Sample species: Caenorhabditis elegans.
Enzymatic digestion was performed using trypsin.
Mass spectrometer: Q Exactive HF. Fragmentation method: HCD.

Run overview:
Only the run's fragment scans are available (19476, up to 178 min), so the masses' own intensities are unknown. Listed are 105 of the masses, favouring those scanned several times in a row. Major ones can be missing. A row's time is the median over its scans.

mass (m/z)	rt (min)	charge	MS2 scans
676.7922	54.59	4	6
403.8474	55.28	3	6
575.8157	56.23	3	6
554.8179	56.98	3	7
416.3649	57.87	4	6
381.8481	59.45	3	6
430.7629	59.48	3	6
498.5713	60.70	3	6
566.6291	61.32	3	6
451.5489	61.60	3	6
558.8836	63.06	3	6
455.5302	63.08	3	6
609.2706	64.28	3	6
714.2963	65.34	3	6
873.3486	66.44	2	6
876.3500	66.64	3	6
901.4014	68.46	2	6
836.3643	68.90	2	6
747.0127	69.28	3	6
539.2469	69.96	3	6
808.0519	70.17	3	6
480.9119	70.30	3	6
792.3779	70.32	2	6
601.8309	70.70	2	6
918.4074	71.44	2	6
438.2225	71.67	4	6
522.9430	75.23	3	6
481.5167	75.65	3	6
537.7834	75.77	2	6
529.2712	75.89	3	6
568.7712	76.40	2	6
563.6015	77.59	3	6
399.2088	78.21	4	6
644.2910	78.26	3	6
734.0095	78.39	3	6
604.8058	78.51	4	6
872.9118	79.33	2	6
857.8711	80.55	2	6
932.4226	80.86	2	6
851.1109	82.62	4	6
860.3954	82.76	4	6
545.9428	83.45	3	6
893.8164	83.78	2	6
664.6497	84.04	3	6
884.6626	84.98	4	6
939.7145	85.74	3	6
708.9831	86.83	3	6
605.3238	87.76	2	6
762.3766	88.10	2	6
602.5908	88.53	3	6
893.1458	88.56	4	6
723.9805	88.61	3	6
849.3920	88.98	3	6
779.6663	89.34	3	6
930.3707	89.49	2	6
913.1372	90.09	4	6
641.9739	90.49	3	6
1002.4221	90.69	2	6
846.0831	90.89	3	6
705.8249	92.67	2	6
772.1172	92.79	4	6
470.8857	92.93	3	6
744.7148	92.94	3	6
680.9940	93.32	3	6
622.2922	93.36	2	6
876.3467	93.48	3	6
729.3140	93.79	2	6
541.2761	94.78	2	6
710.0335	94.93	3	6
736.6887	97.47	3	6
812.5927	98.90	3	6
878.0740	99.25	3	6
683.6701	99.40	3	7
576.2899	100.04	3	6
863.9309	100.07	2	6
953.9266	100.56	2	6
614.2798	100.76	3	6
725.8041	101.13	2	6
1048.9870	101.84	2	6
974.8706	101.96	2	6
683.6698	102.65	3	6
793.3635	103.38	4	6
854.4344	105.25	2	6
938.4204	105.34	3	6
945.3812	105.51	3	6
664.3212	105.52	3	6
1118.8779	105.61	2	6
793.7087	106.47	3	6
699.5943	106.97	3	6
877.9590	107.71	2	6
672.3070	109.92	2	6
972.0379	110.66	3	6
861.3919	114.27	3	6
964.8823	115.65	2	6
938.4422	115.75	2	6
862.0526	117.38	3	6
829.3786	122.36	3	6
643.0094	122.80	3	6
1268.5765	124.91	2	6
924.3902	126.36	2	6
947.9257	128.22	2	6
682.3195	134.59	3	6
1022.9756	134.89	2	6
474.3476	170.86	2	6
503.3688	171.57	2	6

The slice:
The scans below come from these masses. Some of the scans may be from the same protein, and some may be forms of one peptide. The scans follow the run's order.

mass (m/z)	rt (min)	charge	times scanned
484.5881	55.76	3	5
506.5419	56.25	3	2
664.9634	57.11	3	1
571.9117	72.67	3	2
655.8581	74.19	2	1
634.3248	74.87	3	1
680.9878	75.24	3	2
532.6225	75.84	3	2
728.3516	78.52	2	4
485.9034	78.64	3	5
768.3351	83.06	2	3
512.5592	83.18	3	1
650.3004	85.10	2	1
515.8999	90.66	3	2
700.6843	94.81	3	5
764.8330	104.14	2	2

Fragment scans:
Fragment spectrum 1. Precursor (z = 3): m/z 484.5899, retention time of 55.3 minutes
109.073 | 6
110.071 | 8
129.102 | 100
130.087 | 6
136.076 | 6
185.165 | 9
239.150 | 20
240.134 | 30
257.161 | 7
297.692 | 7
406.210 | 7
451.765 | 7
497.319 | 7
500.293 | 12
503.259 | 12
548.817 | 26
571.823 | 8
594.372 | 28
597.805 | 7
Likeliest peptide: KQPPPQT[Phospho]PPKPR with an M+1 precursor
Match probability: 0.90
Protein: Ig-like domain-containing protein (CELE_F21C10.7, Q19663)
Fragment annotation:
109.073 | 6 <?>
110.071 | 8 <?>
129.102 | 100 <?>
130.087 | 6 <?>
136.076 | 6 <?>
185.165 | 9 <?>
239.150 | 20 <b2-H2O>
240.134 | 30 <b2-NH3>
257.161 | 7 <b2>
297.692 | 7 <y5^2+>
406.210 | 7 <?>
451.765 | 7 <y8-H3PO4^2+>
497.319 | 7 <y4>
500.293 | 12 <y9-H3PO4^2+>
503.259 | 12 <?>
548.817 | 26 <y10-H3PO4^2+>
571.823 | 8 <?>
594.372 | 28 <y5>
597.805 | 7 <y10^2+>

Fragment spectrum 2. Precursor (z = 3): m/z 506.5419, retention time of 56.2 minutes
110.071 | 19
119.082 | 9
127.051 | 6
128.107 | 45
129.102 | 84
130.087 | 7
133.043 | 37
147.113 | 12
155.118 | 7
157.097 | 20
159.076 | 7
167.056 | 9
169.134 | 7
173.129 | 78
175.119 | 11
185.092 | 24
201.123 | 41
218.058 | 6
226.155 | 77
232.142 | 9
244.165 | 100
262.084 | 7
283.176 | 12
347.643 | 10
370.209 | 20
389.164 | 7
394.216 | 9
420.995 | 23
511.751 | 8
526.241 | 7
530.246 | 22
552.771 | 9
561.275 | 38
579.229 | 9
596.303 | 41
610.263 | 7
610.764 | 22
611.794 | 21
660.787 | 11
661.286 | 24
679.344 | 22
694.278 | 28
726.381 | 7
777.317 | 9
Likeliest peptide: VTC[Carbamidomethyl]GPKT[Phospho]PEGS[Phospho]PK
Match probability: 0.99
Protein: ELM2 domain-containing protein (CELE_F18E9.1, Q19571)
Fragment annotation:
110.071 | 19 <?>
119.082 | 9 <?>
127.051 | 6 <?>
128.107 | 45 <?>
129.102 | 84 <y1-H2O>
130.087 | 7 <y1-NH3>
133.043 | 37 <C(cam) immonium>
147.113 | 12 <y1>
155.118 | 7 <?>
157.097 | 20 <y3-H3PO4^2+>
159.076 | 7 <?>
167.056 | 9 <?>
169.134 | 7 <?>
173.129 | 78 <a2>
175.119 | 11 <?>
185.092 | 24 <?>
201.123 | 41 <b2>
218.058 | 6 <C[Carbamidomethyl]G internal>
226.155 | 77 <y2-H2O>
232.142 | 9 <?>
244.165 | 100 <y2>
262.084 | 7 <TC[Carbamidomethyl] internal>
283.176 | 12 <GPK internal>
347.643 | 10 <y6^2+>
370.209 | 20 <y4-H3PO4>
389.164 | 7 <y7-H3PO4^2+>
394.216 | 9 <?>
420.995 | 23 <?>
511.751 | 8 <?>
526.241 | 7 <?>
530.246 | 22 <y10-H3PO4^2+>
552.771 | 9 <?>
561.275 | 38 <?>
579.229 | 9 <y10^2+>
596.303 | 41 <y6-H3PO4>
610.263 | 7 <y11-H3PO4^2+>
610.764 | 22 <?>
611.794 | 21 <?>
660.787 | 11 <y12-H3PO4^2+>
661.286 | 24 <?>
679.344 | 22 <?>
694.278 | 28 <y6>
726.381 | 7 <?>
777.317 | 9 <y7-H3PO4>

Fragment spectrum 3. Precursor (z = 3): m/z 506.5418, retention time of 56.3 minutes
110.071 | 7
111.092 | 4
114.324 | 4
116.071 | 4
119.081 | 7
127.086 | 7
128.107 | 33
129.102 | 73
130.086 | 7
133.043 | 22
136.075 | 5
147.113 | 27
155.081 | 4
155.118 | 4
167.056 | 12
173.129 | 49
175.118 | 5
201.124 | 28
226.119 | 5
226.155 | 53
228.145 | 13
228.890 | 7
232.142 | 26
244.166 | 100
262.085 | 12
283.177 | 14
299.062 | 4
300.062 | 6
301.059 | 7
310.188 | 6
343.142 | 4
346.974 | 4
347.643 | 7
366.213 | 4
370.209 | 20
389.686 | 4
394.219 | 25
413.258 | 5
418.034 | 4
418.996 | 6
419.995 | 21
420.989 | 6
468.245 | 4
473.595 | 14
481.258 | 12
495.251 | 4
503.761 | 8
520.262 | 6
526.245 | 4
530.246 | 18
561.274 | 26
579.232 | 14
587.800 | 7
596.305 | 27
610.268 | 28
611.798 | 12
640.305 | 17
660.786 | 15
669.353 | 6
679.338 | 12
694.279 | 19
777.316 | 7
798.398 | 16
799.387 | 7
The same precursor as scan 2 and at about the same time. The peaks in common include that scan's b2, y1, y2, y6, y6^2+ and y10^2+.
Likeliest peptide: VTC[Carbamidomethyl]GPKT[Phospho]PEGS[Phospho]PK
Match probability: 0.99
Protein: ELM2 domain-containing protein (CELE_F18E9.1, Q19571)
Fragment annotation:
110.071 | 7 <?>
111.092 | 4 <?>
114.324 | 4 <?>
116.071 | 4 <?>
119.081 | 7 <?>
127.086 | 7 <?>
128.107 | 33 <?>
129.102 | 73 <y1-H2O>
130.086 | 7 <y1-NH3>
133.043 | 22 <C(cam) immonium>
136.075 | 5 <?>
147.113 | 27 <y1>
155.081 | 4 <?>
155.118 | 4 <?>
167.056 | 12 <?>
173.129 | 49 <a2>
175.118 | 5 <?>
201.124 | 28 <b2>
226.119 | 5 <?>
226.155 | 53 <y2-H2O>
228.145 | 13 <?>
228.890 | 7 <?>
232.142 | 26 <?>
244.166 | 100 <y2>
262.085 | 12 <?>
283.177 | 14 <GPK internal>
299.062 | 4 <?>
300.062 | 6 <?>
301.059 | 7 <?>
310.188 | 6 <?>
343.142 | 4 <b3-H2O>
346.974 | 4 <?>
347.643 | 7 <y6^2+>
366.213 | 4 <?>
370.209 | 20 <y4-H3PO4>
389.686 | 4 <?>
394.219 | 25 <?>
413.258 | 5 <?>
418.034 | 4 <?>
418.996 | 6 <?>
419.995 | 21 <?>
420.989 | 6 <?>
468.245 | 4 <?>
473.595 | 14 <?>
481.258 | 12 <?>
495.251 | 4 <?>
503.761 | 8 <?>
520.262 | 6 <?>
526.245 | 4 <?>
530.246 | 18 <y10-H3PO4^2+>
561.274 | 26 <?>
579.232 | 14 <y10^2+>
587.800 | 7 <?>
596.305 | 27 <y6-H3PO4>
610.268 | 28 <y11-H3PO4^2+>
611.798 | 12 <?>
640.305 | 17 <?>
660.786 | 15 <y12-H3PO4^2+>
669.353 | 6 <?>
679.338 | 12 <?>
694.279 | 19 <y6>
777.316 | 7 <y7-H3PO4>
798.398 | 16 <?>
799.387 | 7 <?>

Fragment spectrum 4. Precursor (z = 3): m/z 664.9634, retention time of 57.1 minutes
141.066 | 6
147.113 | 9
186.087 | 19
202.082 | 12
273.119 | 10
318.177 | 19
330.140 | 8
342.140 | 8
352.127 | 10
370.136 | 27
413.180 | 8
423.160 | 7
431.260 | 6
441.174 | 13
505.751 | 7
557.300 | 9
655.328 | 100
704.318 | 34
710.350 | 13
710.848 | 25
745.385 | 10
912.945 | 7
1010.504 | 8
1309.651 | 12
Likeliest peptide: AGGSNAQPTTHQSTGS[Phospho]LGNK
Match probability: 0.50
Not ruled out: AGGSNAQPTTHQS[Phospho]TGSLGNK (0.25); AGGSNAQPTTHQST[Phospho]GSLGNK (0.10)
The doubt is over which residue is modified.
Protein: Secretory carrier-associated membrane protein (scm-1, G5EED5)
Fragment annotation, taking the likeliest candidate:
141.066 | 6 <?>
147.113 | 9 <y1>
186.087 | 19 <b3>
202.082 | 12 <SN internal>
273.119 | 10 <b4>
318.177 | 19 <y3>
330.140 | 8 <GSNA internal>
342.140 | 8 <?>
352.127 | 10 <?>
370.136 | 27 <b5-NH3>
413.180 | 8 <y8-H2O^2+>
423.160 | 7 <?>
431.260 | 6 <y4>
441.174 | 13 <b6-NH3>
505.751 | 7 <y10-H3PO4^2+>
557.300 | 9 <y6-H3PO4>
655.328 | 100 <y13-H3PO4^2+>
704.318 | 34 <y13^2+>
710.350 | 13 <?>
710.848 | 25 <?>
745.385 | 10 <y8-H3PO4>
912.945 | 7 <?>
1010.504 | 8 <y10-H3PO4>
1309.651 | 12 <y13-H3PO4>

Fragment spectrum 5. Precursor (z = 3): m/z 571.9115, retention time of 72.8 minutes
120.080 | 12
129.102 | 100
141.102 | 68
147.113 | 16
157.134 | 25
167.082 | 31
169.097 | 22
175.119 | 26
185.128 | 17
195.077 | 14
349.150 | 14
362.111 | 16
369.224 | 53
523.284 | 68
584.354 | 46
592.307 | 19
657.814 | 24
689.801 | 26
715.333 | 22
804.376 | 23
Likeliest peptide: not identified

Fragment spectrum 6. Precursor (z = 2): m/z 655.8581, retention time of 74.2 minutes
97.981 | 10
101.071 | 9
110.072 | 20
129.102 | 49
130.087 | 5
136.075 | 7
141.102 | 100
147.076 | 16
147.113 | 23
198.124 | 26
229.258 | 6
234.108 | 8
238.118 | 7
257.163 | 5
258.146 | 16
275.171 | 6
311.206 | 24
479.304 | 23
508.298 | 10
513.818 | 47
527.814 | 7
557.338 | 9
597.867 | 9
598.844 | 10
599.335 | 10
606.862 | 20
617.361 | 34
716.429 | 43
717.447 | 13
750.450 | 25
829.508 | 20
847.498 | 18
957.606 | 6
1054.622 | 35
Likeliest peptide: VSS[Phospho]KLVTLQQK
Match probability: 0.85
Not ruled out: VS[Phospho]SKLVTLQQK (0.10)
The doubt is over which residue is modified.
Protein: Phospholipid/glycerol acyltransferase domain-containing protein (acl-5, Q21812)
Fragment annotation, taking the likeliest candidate:
97.981 | 10 <?>
101.071 | 9 <Q immonium>
110.072 | 20 <?>
129.102 | 49 <y1-H2O>
130.087 | 5 <y1-NH3>
136.075 | 7 <?>
141.102 | 100 <?>
147.076 | 16 <?>
147.113 | 23 <y1>
198.124 | 26 <?>
229.258 | 6 <?>
234.108 | 8 <?>
238.118 | 7 <?>
257.163 | 5 <?>
258.146 | 16 <y2-NH3>
275.171 | 6 <y2>
311.206 | 24 <?>
479.304 | 23 <y8^2+>
508.298 | 10 <?>
513.818 | 47 <y9-H3PO4^2+>
527.814 | 7 <?>
557.338 | 9 <y10-H3PO4^2+>
597.867 | 9 <?>
598.844 | 10 <?>
599.335 | 10 <?>
606.862 | 20 <precursor-H3PO4^2+>
617.361 | 34 <y5>
716.429 | 43 <y6>
717.447 | 13 <?>
750.450 | 25 <?>
829.508 | 20 <y7>
847.498 | 18 <?>
957.606 | 6 <y8>
1054.622 | 35 <?>

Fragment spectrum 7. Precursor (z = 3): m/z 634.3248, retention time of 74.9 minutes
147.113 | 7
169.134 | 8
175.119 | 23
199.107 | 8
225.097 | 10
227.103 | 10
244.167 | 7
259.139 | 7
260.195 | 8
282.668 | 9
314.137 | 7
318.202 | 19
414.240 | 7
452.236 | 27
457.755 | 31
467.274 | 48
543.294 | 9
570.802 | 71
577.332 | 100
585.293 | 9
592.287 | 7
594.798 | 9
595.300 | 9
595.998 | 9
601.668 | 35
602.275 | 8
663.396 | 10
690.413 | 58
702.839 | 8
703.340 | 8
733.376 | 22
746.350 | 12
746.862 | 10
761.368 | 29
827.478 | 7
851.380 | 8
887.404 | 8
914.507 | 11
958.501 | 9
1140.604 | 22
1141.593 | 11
Likeliest peptide: IRQS[Phospho]PVPESHISTLTR
Match probability: 0.99
Protein: Ig-like domain-containing protein (CELE_F21C10.7, Q19663)
Fragment annotation:
147.113 | 7 <?>
169.134 | 8 <?>
175.119 | 23 <y1>
199.107 | 8 <PE-CO internal>
225.097 | 10 <SH internal>
227.103 | 10 <PE internal>
244.167 | 7 <?>
259.139 | 7 <y2-NH3>
260.195 | 8 <?>
282.668 | 9 <b5-H3PO4^2+>
314.137 | 7 <PES internal>
318.202 | 19 <?>
414.240 | 7 <y7^2+>
452.236 | 27 <?>
457.755 | 31 <y8^2+>
467.274 | 48 <b4-H3PO4>
543.294 | 9 <?>
570.802 | 71 <y10^2+>
577.332 | 100 <y5>
585.293 | 9 <?>
592.287 | 7 <?>
594.798 | 9 <?>
595.300 | 9 <?>
595.998 | 9 <?>
601.668 | 35 <precursor-H3PO4^3+>
602.275 | 8 <?>
663.396 | 10 <b6-H3PO4>
690.413 | 58 <y6>
702.839 | 8 <?>
703.340 | 8 <?>
733.376 | 22 <a6>
746.350 | 12 <?>
746.862 | 10 <?>
761.368 | 29 <b6>
827.478 | 7 <y7>
851.380 | 8 <?>
887.404 | 8 <?>
914.507 | 11 <y8>
958.501 | 9 <?>
1140.604 | 22 <y10>
1141.593 | 11 <?>

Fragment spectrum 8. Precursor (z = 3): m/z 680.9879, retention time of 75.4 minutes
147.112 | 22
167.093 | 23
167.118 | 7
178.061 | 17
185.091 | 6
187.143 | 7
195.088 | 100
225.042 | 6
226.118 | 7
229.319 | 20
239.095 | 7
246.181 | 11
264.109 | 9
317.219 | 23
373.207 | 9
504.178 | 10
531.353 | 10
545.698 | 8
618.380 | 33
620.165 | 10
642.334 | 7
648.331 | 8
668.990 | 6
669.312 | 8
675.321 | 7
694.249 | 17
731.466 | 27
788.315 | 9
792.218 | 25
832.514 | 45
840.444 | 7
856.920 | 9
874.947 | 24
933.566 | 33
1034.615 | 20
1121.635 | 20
Likeliest peptide: GHS[Phospho]EEGDKSTTTLSTIAVK
Match probability: 0.99
Protein: Ig-like domain-containing protein (CELE_F21C10.7, Q19663)
Fragment annotation:
147.112 | 22 <y1>
167.093 | 23 <a2>
167.118 | 7 <?>
178.061 | 17 <?>
185.091 | 6 <?>
187.143 | 7 <?>
195.088 | 100 <b2>
225.042 | 6 <?>
226.118 | 7 <?>
229.319 | 20 <?>
239.095 | 7 <?>
246.181 | 11 <y2>
264.109 | 9 <b3-H3PO4>
317.219 | 23 <y3>
373.207 | 9 <STIA internal>
504.178 | 10 <b9^2+>
531.353 | 10 <y5>
545.698 | 8 <b10-H2O^2+>
618.380 | 33 <y6>
620.165 | 10 <b5>
642.334 | 7 <?>
648.331 | 8 <precursor-H3PO4^3+>
668.990 | 6 <?>
669.312 | 8 <?>
675.321 | 7 <precursor-NH3^3+>
694.249 | 17 <b7-H3PO4>
731.466 | 27 <y7>
788.315 | 9 <?>
792.218 | 25 <b7>
832.514 | 45 <y8>
840.444 | 7 <y16^2+>
856.920 | 9 <?>
874.947 | 24 <y17-H3PO4^2+>
933.566 | 33 <y9>
1034.615 | 20 <y10>
1121.635 | 20 <y11>

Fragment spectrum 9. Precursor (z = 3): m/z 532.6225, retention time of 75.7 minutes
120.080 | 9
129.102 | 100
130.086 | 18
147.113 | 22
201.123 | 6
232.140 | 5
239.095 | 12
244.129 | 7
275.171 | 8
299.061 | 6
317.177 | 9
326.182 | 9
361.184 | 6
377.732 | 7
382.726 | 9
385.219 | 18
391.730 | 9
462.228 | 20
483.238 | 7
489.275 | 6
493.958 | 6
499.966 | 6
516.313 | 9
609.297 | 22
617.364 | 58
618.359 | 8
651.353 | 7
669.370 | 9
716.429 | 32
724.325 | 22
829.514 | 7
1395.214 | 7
Compared with scan 6, this peptide measures about 285.14 Da heavier. The peaks in common include that scan's y1, y2, y5, y6 and y7.
Likeliest peptide: ERVS[Phospho]SKLVTLQQK
Match probability: 0.50
Not ruled out: ERVSS[Phospho]KLVTLQQK (0.45)
The doubt is over which residue is modified.
Protein: Phospholipid/glycerol acyltransferase domain-containing protein (acl-5, Q21812)
Fragment annotation, taking the likeliest candidate:
120.080 | 9 <?>
129.102 | 100 <y1-H2O>
130.086 | 18 <y1-NH3>
147.113 | 22 <y1>
201.123 | 6 <VT internal>
232.140 | 5 <?>
239.095 | 12 <?>
244.129 | 7 <?>
275.171 | 8 <y2>
299.061 | 6 <?>
317.177 | 9 <?>
326.182 | 9 <?>
361.184 | 6 <?>
377.732 | 7 <?>
382.726 | 9 <?>
385.219 | 18 <b3>
391.730 | 9 <b7-H3PO4^2+>
462.228 | 20 <?>
483.238 | 7 <?>
489.275 | 6 <?>
493.958 | 6 <?>
499.966 | 6 <precursor-H3PO4^3+>
516.313 | 9 <y4>
609.297 | 22 <?>
617.364 | 58 <y5>
618.359 | 8 <?>
651.353 | 7 <?>
669.370 | 9 <b6-H3PO4>
716.429 | 32 <y6>
724.325 | 22 <?>
829.514 | 7 <y7>
1395.214 | 7 <?>

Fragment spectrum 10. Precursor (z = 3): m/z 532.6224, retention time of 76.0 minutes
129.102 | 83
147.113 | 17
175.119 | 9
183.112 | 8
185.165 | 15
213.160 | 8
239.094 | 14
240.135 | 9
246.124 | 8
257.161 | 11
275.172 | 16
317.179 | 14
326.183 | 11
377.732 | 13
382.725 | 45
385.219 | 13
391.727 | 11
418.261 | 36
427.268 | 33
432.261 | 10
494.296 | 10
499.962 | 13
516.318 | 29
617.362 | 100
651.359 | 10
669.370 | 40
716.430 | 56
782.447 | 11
Compared with scan 6, this peptide measures about 285.14 Da heavier. Recurring here: that scan's y1, y2, y5 and y6.
Likeliest peptide: ERVSS[Phospho]KLVTLQQK
Match probability: 0.60
Not ruled out: ERVS[Phospho]SKLVTLQQK (0.35)
The doubt is over which residue is modified.
Protein: Phospholipid/glycerol acyltransferase domain-containing protein (acl-5, Q21812)
Fragment annotation, taking the likeliest candidate:
129.102 | 83 <y1-H2O>
147.113 | 17 <y1>
175.119 | 9 <?>
183.112 | 8 <?>
185.165 | 15 <LV-CO internal>
213.160 | 8 <LV internal>
239.094 | 14 <?>
240.135 | 9 <?>
246.124 | 8 <?>
257.161 | 11 <y2-H2O>
275.172 | 16 <y2>
317.179 | 14 <?>
326.183 | 11 <?>
377.732 | 13 <?>
382.725 | 45 <?>
385.219 | 13 <b3>
391.727 | 11 <b7-H3PO4^2+>
418.261 | 36 <?>
427.268 | 33 <?>
432.261 | 10 <?>
494.296 | 10 <?>
499.962 | 13 <precursor-H3PO4^3+>
516.318 | 29 <y4>
617.362 | 100 <y5>
651.359 | 10 <?>
669.370 | 40 <b6-H3PO4>
716.430 | 56 <y6>
782.447 | 11 <b7-H3PO4>

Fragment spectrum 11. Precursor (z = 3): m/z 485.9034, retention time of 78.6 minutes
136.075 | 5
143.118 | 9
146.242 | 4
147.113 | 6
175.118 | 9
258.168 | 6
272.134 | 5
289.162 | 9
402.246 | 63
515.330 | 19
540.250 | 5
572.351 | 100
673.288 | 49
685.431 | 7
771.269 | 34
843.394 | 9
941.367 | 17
Likeliest peptide: RSSS[Phospho]ASDLGIINR
Match probability: 0.35
Not ruled out: RSS[Phospho]SASDLGIINR (0.25); RS[Phospho]SSASDLGIINR (0.25); RSSSAS[Phospho]DLGIINR (0.10)
The doubt is over which residue is modified.
Protein: Phospholipid/glycerol acyltransferase domain-containing protein (acl-5, Q21812)
Fragment annotation, taking the likeliest candidate:
136.075 | 5 <?>
143.118 | 9 <?>
146.242 | 4 <?>
147.113 | 6 <?>
175.118 | 9 <y1>
258.168 | 6 <y4^2+>
272.134 | 5 <y2-NH3>
289.162 | 9 <y2>
402.246 | 63 <y3>
515.330 | 19 <y4>
540.250 | 5 <?>
572.351 | 100 <y5>
673.288 | 49 <b7-H3PO4>
685.431 | 7 <y6>
771.269 | 34 <b7>
843.394 | 9 <b9-H3PO4>
941.367 | 17 <b9>

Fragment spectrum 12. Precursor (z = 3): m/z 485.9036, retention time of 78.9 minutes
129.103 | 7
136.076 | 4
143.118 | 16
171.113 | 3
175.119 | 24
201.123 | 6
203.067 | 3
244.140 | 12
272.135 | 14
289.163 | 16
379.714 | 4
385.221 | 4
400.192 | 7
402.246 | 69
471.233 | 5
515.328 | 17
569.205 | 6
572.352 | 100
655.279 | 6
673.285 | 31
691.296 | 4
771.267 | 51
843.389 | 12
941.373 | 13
Likeliest peptide: RSS[Phospho]SASDLGIINR
Match probability: 0.60
Not ruled out: RSSS[Phospho]ASDLGIINR (0.30); RS[Phospho]SSASDLGIINR (0.10)
The doubt is over which residue is modified.
Protein: Phospholipid/glycerol acyltransferase domain-containing protein (acl-5, Q21812)
Fragment annotation, taking the likeliest candidate:
129.103 | 7 <?>
136.076 | 4 <?>
143.118 | 16 <LG-CO internal>
171.113 | 3 <LG internal>
175.119 | 24 <y1>
201.123 | 6 <?>
203.067 | 3 <SD internal>
244.140 | 12 <b2>
272.135 | 14 <y2-NH3>
289.163 | 16 <y2>
379.714 | 4 <?>
385.221 | 4 <y3-NH3>
400.192 | 7 <b4-H3PO4>
402.246 | 69 <y3>
471.233 | 5 <b5-H3PO4>
515.328 | 17 <y4>
569.205 | 6 <b5>
572.352 | 100 <y5>
655.279 | 6 <?>
673.285 | 31 <b7-H3PO4>
691.296 | 4 <?>
771.267 | 51 <b7>
843.389 | 12 <b9-H3PO4>
941.373 | 13 <b9>

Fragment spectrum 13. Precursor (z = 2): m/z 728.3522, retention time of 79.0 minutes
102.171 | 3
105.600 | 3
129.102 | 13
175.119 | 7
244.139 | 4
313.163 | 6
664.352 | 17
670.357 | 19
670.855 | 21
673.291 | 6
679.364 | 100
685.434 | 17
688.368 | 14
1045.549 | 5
Likeliest peptide: RSS[Phospho]SASDLGIINR
Match probability: 0.60
Not ruled out: RS[Phospho]SSASDLGIINR (0.20); RSSS[Phospho]ASDLGIINR (0.05); RSSSAS[Phospho]DLGIINR (0.05)
The doubt is over which residue is modified.
Protein: Phospholipid/glycerol acyltransferase domain-containing protein (acl-5, Q21812)
Fragment annotation, taking the likeliest candidate:
102.171 | 3 <?>
105.600 | 3 <?>
129.102 | 13 <?>
175.119 | 7 <y1>
244.139 | 4 <b2>
313.163 | 6 <b3-H3PO4>
664.352 | 17 <?>
670.357 | 19 <?>
670.855 | 21 <?>
673.291 | 6 <b7-H3PO4>
679.364 | 100 <precursor-H3PO4^2+>
685.434 | 17 <y6>
688.368 | 14 <?>
1045.549 | 5 <y10>

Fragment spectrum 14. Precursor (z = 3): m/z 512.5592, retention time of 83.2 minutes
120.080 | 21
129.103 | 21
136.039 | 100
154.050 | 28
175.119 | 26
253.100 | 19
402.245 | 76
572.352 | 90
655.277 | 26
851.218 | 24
Likeliest peptide: RSS[Phospho]S[Phospho]ASDLGIINR
Match probability: 0.15
Not ruled out: RS[Phospho]SS[Phospho]ASDLGIINR (0.15); RS[Phospho]S[Phospho]SASDLGIINR (0.15); RSS[Phospho]SAS[Phospho]DLGIINR (0.15)
The doubt is over which residue is modified.
Protein: Phospholipid/glycerol acyltransferase domain-containing protein (acl-5, Q21812), if the peptide is right
Fragment annotation, taking the likeliest candidate:
120.080 | 21 <?>
129.103 | 21 <?>
136.039 | 100 <?>
154.050 | 28 <?>
175.119 | 26 <y1>
253.100 | 19 <?>
402.245 | 76 <y3>
572.352 | 90 <y5>
655.277 | 26 <?>
851.218 | 24 <b7>

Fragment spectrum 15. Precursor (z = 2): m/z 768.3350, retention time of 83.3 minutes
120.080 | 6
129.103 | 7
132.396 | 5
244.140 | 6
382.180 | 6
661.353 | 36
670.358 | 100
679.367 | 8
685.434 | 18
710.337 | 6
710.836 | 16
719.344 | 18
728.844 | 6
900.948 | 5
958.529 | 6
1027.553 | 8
Likeliest peptide: RSS[Phospho]S[Phospho]ASDLGIINR
Match probability: 0.50
Not ruled out: RSS[Phospho]SAS[Phospho]DLGIINR (0.15); RS[Phospho]SS[Phospho]ASDLGIINR (0.10)
The doubt is over which residue is modified.
Protein: Phospholipid/glycerol acyltransferase domain-containing protein (acl-5, Q21812), if the peptide is right
Fragment annotation, taking the likeliest candidate:
120.080 | 6 <?>
129.103 | 7 <?>
132.396 | 5 <?>
244.140 | 6 <b2>
382.180 | 6 <?>
661.353 | 36 <?>
670.358 | 100 <?>
679.367 | 8 <?>
685.434 | 18 <y6>
710.337 | 6 <?>
710.836 | 16 <?>
719.344 | 18 <precursor-H3PO4^2+>
728.844 | 6 <?>
900.948 | 5 <?>
958.529 | 6 <y9>
1027.553 | 8 <y10-H3PO4>

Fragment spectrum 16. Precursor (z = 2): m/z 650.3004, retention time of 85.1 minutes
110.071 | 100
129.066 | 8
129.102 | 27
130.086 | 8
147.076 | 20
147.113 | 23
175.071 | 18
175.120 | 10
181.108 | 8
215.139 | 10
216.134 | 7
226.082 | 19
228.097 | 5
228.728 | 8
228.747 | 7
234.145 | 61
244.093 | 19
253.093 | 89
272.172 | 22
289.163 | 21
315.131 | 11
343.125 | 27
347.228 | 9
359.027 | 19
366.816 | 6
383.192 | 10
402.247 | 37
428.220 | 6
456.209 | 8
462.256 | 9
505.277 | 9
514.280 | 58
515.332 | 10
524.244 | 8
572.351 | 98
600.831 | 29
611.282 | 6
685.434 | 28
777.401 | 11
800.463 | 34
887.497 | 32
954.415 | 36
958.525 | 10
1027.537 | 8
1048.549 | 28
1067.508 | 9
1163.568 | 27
Likeliest peptide: SSS[Phospho]ASDLGIINR
Match probability: 0.98
Protein: Phospholipid/glycerol acyltransferase domain-containing protein (acl-5, Q21812)
Fragment annotation:
110.071 | 100 <?>
129.066 | 8 <?>
129.102 | 27 <?>
130.086 | 8 <?>
147.076 | 20 <a2>
147.113 | 23 <?>
175.071 | 18 <b2>
175.120 | 10 <y1>
181.108 | 8 <?>
215.139 | 10 <?>
216.134 | 7 <?>
226.082 | 19 <?>
228.097 | 5 <?>
228.728 | 8 <?>
228.747 | 7 <?>
234.145 | 61 <?>
244.093 | 19 <b3-H3PO4>
253.093 | 89 <?>
272.172 | 22 <?>
289.163 | 21 <y2>
315.131 | 11 <b4-H3PO4>
343.125 | 27 <?>
347.228 | 9 <?>
359.027 | 19 <?>
366.816 | 6 <?>
383.192 | 10 <?>
402.247 | 37 <y3>
428.220 | 6 <?>
456.209 | 8 <?>
462.256 | 9 <?>
505.277 | 9 <?>
514.280 | 58 <y10-H3PO4^2+>
515.332 | 10 <y4>
524.244 | 8 <?>
572.351 | 98 <y5>
600.831 | 29 <?>
611.282 | 6 <?>
685.434 | 28 <y6>
777.401 | 11 <?>
800.463 | 34 <y7>
887.497 | 32 <y8>
954.415 | 36 <?>
958.525 | 10 <y9>
1027.537 | 8 <?>
1048.549 | 28 <?>
1067.508 | 9 <?>
1163.568 | 27 <?>
Probably co-isolated: HDTGLSLDDISK, charge 2, m/z 650.82; its peaks: y1 (147.113); y2 (234.145); b2 (253.093); y3 (347.228); y4 (462.256); b5 (524.244); b6 (611.282); y7 (777.401); b9 (954.415); y10 (1048.549); b10 (1067.508)

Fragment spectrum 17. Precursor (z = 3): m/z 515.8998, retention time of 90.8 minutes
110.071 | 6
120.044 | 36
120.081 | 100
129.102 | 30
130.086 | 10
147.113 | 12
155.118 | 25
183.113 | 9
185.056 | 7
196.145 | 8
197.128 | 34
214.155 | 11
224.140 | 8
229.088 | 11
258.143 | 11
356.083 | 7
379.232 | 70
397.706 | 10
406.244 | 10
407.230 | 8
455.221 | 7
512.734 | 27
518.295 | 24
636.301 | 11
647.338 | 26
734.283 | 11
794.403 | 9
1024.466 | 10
Likeliest peptide: QLS[Phospho]IDDFENKEK
Match probability: 0.99
Protein: Flocculation protein FLO11 (tsct-2, A0A7R9SUI8)
Fragment annotation:
110.071 | 6 <?>
120.044 | 36 <?>
120.081 | 100 <F immonium>
129.102 | 30 <y1-H2O>
130.086 | 10 <y1-NH3>
147.113 | 12 <y1>
155.118 | 25 <?>
183.113 | 9 <?>
185.056 | 7 <?>
196.145 | 8 <?>
197.128 | 34 <?>
214.155 | 11 <a2>
224.140 | 8 <b2-H2O>
229.088 | 11 <?>
258.143 | 11 <y2-H2O>
356.083 | 7 <?>
379.232 | 70 <?>
397.706 | 10 <y6^2+>
406.244 | 10 <?>
407.230 | 8 <?>
455.221 | 7 <y7^2+>
512.734 | 27 <y8^2+>
518.295 | 24 <y4>
636.301 | 11 <?>
647.338 | 26 <y5>
734.283 | 11 <b6-H2O>
794.403 | 9 <y6>
1024.466 | 10 <y8>

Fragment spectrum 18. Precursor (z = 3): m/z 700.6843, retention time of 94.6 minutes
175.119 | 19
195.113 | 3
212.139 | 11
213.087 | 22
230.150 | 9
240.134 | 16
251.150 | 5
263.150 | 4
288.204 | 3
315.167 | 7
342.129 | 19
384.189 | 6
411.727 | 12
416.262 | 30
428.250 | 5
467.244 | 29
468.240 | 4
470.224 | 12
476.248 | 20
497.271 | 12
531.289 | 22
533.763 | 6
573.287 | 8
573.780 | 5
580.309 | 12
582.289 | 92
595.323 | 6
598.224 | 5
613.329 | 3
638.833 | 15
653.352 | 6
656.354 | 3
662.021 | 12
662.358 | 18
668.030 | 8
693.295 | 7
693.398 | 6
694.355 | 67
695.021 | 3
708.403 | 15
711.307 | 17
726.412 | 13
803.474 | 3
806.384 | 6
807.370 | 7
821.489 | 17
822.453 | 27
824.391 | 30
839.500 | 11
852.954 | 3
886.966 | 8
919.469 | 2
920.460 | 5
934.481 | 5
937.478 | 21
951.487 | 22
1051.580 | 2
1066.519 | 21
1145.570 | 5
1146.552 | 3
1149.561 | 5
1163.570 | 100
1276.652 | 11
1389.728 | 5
Likeliest peptide: KTS[Phospho]NSLLLPDEKYDQIR
Match probability: 0.80
Not ruled out: KTSNS[Phospho]LLLPDEKYDQIR (0.15)
The doubt is over which residue is modified.
Protein: Flocculation protein FLO11 (tsct-2, A0A7R9SUI8)
Fragment annotation, taking the likeliest candidate:
175.119 | 19 <y1>
195.113 | 3 <?>
212.139 | 11 <b2-H2O>
213.087 | 22 <PD internal>
230.150 | 9 <b2>
240.134 | 16 <?>
251.150 | 5 <?>
263.150 | 4 <?>
288.204 | 3 <y2>
315.167 | 7 <NSL internal>
342.129 | 19 <PDE internal>
384.189 | 6 <?>
411.727 | 12 <y6^2+>
416.262 | 30 <y3>
428.250 | 5 <NSLL internal>
467.244 | 29 <y7-H2O^2+>
468.240 | 4 <?>
470.224 | 12 <PDEK internal>
476.248 | 20 <y7^2+>
497.271 | 12 <?>
531.289 | 22 <y4>
533.763 | 6 <y8^2+>
573.287 | 8 <y9-H2O^2+>
573.780 | 5 <y9-NH3^2+>
580.309 | 12 <?>
582.289 | 92 <y9^2+>
595.323 | 6 <?>
598.224 | 5 <b5>
613.329 | 3 <b6-H3PO4>
638.833 | 15 <y10^2+>
653.352 | 6 <?>
656.354 | 3 <?>
662.021 | 12 <?>
662.358 | 18 <?>
668.030 | 8 <precursor-H3PO4^3+>
693.295 | 7 <b6-H2O>
693.398 | 6 <?>
694.355 | 67 <y5>
695.021 | 3 <?>
708.403 | 15 <?>
711.307 | 17 <b6>
726.412 | 13 <b7-H3PO4>
803.474 | 3 <?>
806.384 | 6 <b7-H2O>
807.370 | 7 <b7-NH3>
821.489 | 17 <?>
822.453 | 27 <y6>
824.391 | 30 <b7>
839.500 | 11 <b8-H3PO4>
852.954 | 3 <?>
886.966 | 8 <y15-H3PO4^2+>
919.469 | 2 <b8-H2O>
920.460 | 5 <?>
934.481 | 5 <?>
937.478 | 21 <b8>
951.487 | 22 <y7>
1051.580 | 2 <b10-H3PO4>
1066.519 | 21 <y8>
1145.570 | 5 <y9-H2O>
1146.552 | 3 <y9-NH3>
1149.561 | 5 <b10>
1163.570 | 100 <y9>
1276.652 | 11 <y10>
1389.728 | 5 <y11>

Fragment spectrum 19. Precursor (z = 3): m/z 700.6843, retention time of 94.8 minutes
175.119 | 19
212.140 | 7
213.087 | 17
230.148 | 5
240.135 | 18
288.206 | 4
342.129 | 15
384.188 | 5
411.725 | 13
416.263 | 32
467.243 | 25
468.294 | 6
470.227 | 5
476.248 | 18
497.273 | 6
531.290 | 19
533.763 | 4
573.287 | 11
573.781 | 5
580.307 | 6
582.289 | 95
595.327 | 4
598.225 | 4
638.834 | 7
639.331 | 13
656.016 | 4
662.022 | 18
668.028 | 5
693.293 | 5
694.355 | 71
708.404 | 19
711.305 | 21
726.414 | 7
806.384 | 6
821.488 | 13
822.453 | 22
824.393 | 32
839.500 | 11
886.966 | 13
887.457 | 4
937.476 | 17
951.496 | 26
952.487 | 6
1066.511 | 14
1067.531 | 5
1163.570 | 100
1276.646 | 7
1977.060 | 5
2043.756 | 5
Likeliest peptide: KTS[Phospho]NSLLLPDEKYDQIR
Match probability: 0.75
Not ruled out: KTSNS[Phospho]LLLPDEKYDQIR (0.20)
The doubt is over which residue is modified.
Protein: Flocculation protein FLO11 (tsct-2, A0A7R9SUI8)
Fragment annotation, taking the likeliest candidate:
175.119 | 19 <y1>
212.140 | 7 <b2-H2O>
213.087 | 17 <PD internal>
230.148 | 5 <b2>
240.135 | 18 <?>
288.206 | 4 <y2>
342.129 | 15 <PDE internal>
384.188 | 5 <?>
411.725 | 13 <y6^2+>
416.263 | 32 <y3>
467.243 | 25 <y7-H2O^2+>
468.294 | 6 <?>
470.227 | 5 <PDEK internal>
476.248 | 18 <y7^2+>
497.273 | 6 <?>
531.290 | 19 <y4>
533.763 | 4 <y8^2+>
573.287 | 11 <y9-H2O^2+>
573.781 | 5 <y9-NH3^2+>
580.307 | 6 <?>
582.289 | 95 <y9^2+>
595.327 | 4 <?>
598.225 | 4 <b5>
638.834 | 7 <y10^2+>
639.331 | 13 <?>
656.016 | 4 <?>
662.022 | 18 <?>
668.028 | 5 <precursor-H3PO4^3+>
693.293 | 5 <b6-H2O>
694.355 | 71 <y5>
708.404 | 19 <?>
711.305 | 21 <b6>
726.414 | 7 <b7-H3PO4>
806.384 | 6 <b7-H2O>
821.488 | 13 <?>
822.453 | 22 <y6>
824.393 | 32 <b7>
839.500 | 11 <b8-H3PO4>
886.966 | 13 <y15-H3PO4^2+>
887.457 | 4 <?>
937.476 | 17 <b8>
951.496 | 26 <y7>
952.487 | 6 <?>
1066.511 | 14 <y8>
1067.531 | 5 <?>
1163.570 | 100 <y9>
1276.646 | 7 <y10>
1977.060 | 5 <?>
2043.756 | 5 <?>

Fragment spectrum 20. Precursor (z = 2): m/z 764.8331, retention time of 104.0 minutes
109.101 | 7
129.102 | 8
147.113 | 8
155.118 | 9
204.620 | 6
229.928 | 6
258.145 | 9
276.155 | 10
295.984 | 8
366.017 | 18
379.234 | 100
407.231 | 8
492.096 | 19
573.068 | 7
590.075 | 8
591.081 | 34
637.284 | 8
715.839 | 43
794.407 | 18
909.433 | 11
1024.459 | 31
Compared with scan 17, the neutral mass is about 17.03 Da lighter. Shared peaks include that scan's y1, y6 and y8.
Likeliest peptide: [Gln->pyro-Glu]-QLS[Phospho]IDDFENKEK
Match probability: 0.90
Protein: Flocculation protein FLO11 (tsct-2, A0A7R9SUI8)
Fragment annotation:
109.101 | 7 <?>
129.102 | 8 <y1-H2O>
147.113 | 8 <y1>
155.118 | 9 <?>
204.620 | 6 <?>
229.928 | 6 <?>
258.145 | 9 <y2-H2O>
276.155 | 10 <y2>
295.984 | 8 <?>
366.017 | 18 <?>
379.234 | 100 <?>
407.231 | 8 <b4-H3PO4>
492.096 | 19 <?>
573.068 | 7 <?>
590.075 | 8 <?>
591.081 | 34 <?>
637.284 | 8 <b6-H3PO4>
715.839 | 43 <precursor-H3PO4^2+>
794.407 | 18 <y6>
909.433 | 11 <y7>
1024.459 | 31 <y8>

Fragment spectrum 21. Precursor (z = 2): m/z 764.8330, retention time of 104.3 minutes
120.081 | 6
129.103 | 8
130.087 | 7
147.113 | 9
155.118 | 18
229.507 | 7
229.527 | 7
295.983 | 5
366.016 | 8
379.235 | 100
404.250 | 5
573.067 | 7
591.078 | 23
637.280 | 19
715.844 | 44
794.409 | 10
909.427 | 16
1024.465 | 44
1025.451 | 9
Same precursor as scan 20 and at about the same time. The peaks in common include scan 20's y1, y6, y7 and y8.
Likeliest peptide: [Gln->pyro-Glu]-QLS[Phospho]IDDFENKEK
Match probability: 0.90
Protein: Flocculation protein FLO11 (tsct-2, A0A7R9SUI8)
Fragment annotation:
120.081 | 6 <F immonium>
129.103 | 8 <y1-H2O>
130.087 | 7 <y1-NH3>
147.113 | 9 <y1>
155.118 | 18 <?>
229.507 | 7 <?>
229.527 | 7 <?>
295.983 | 5 <?>
366.016 | 8 <?>
379.235 | 100 <?>
404.250 | 5 <y3>
573.067 | 7 <?>
591.078 | 23 <?>
637.280 | 19 <b6-H3PO4>
715.844 | 44 <precursor-H3PO4^2+>
794.409 | 10 <y6>
909.427 | 16 <y7>
1024.465 | 44 <y8>
1025.451 | 9 <?>

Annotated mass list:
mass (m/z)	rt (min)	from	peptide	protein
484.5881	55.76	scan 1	KQPPPQT[Phospho]PPKPR with an M+1 precursor	Ig-like domain-containing protein (Q19663)
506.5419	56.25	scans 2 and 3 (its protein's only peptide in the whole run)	VTC[Carbamidomethyl]GPKT[Phospho]PEGS[Phospho]PK	ELM2 domain-containing protein (Q19571) (rests on one peptide)
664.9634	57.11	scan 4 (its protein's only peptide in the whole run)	AGGSNAQPTTHQSTGS[Phospho]LGNK (site uncertain)	scm-1 (rests on one peptide)
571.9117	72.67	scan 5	unassigned	-
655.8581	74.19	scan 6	VSS[Phospho]KLVTLQQK (site uncertain)	acl-5
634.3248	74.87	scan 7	IRQS[Phospho]PVPESHISTLTR	Ig-like domain-containing protein (Q19663)
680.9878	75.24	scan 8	GHS[Phospho]EEGDKSTTTLSTIAVK	Ig-like domain-containing protein (Q19663)
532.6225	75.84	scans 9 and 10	ERVSS[Phospho]KLVTLQQK (site uncertain)	acl-5
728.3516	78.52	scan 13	RSS[Phospho]SASDLGIINR (site uncertain)	acl-5
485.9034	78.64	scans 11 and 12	RSS[Phospho]SASDLGIINR (site uncertain)	acl-5
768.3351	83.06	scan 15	RSS[Phospho]S[Phospho]ASDLGIINR (uncertain)	acl-5, if the peptide is right
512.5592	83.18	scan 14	RSS[Phospho]S[Phospho]ASDLGIINR (only a guess)	acl-5, if the peptide is right
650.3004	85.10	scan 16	SSS[Phospho]ASDLGIINR	acl-5
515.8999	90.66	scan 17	QLS[Phospho]IDDFENKEK	tsct-2
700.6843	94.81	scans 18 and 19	KTS[Phospho]NSLLLPDEKYDQIR (site uncertain)	tsct-2
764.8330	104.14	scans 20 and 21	[Gln->pyro-Glu]-QLS[Phospho]IDDFENKEK	tsct-2

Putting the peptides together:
- Scans 1, 7 and 8: 3 peptides of Ig-like domain-containing protein (CELE_F21C10.7, Q19663). These scans cover residues 19-37, 1370-1381 and 1708-1723 of its 2588 residues.
- Scans 6, 9, 10, 11, 12, 13 and 16: 4 peptides of Phospholipid/glycerol acyltransferase domain-containing protein (acl-5, Q21812). These scans cover residues 69-81 and 424-436 of its 512 residues. Scans 14 and 15 may belong here too.
- Scans 17, 18, 19, 20 and 21: 2 peptides of Flocculation protein FLO11 (tsct-2, A0A7R9SUI8). These scans cover residues 137-165 of its 677 residues.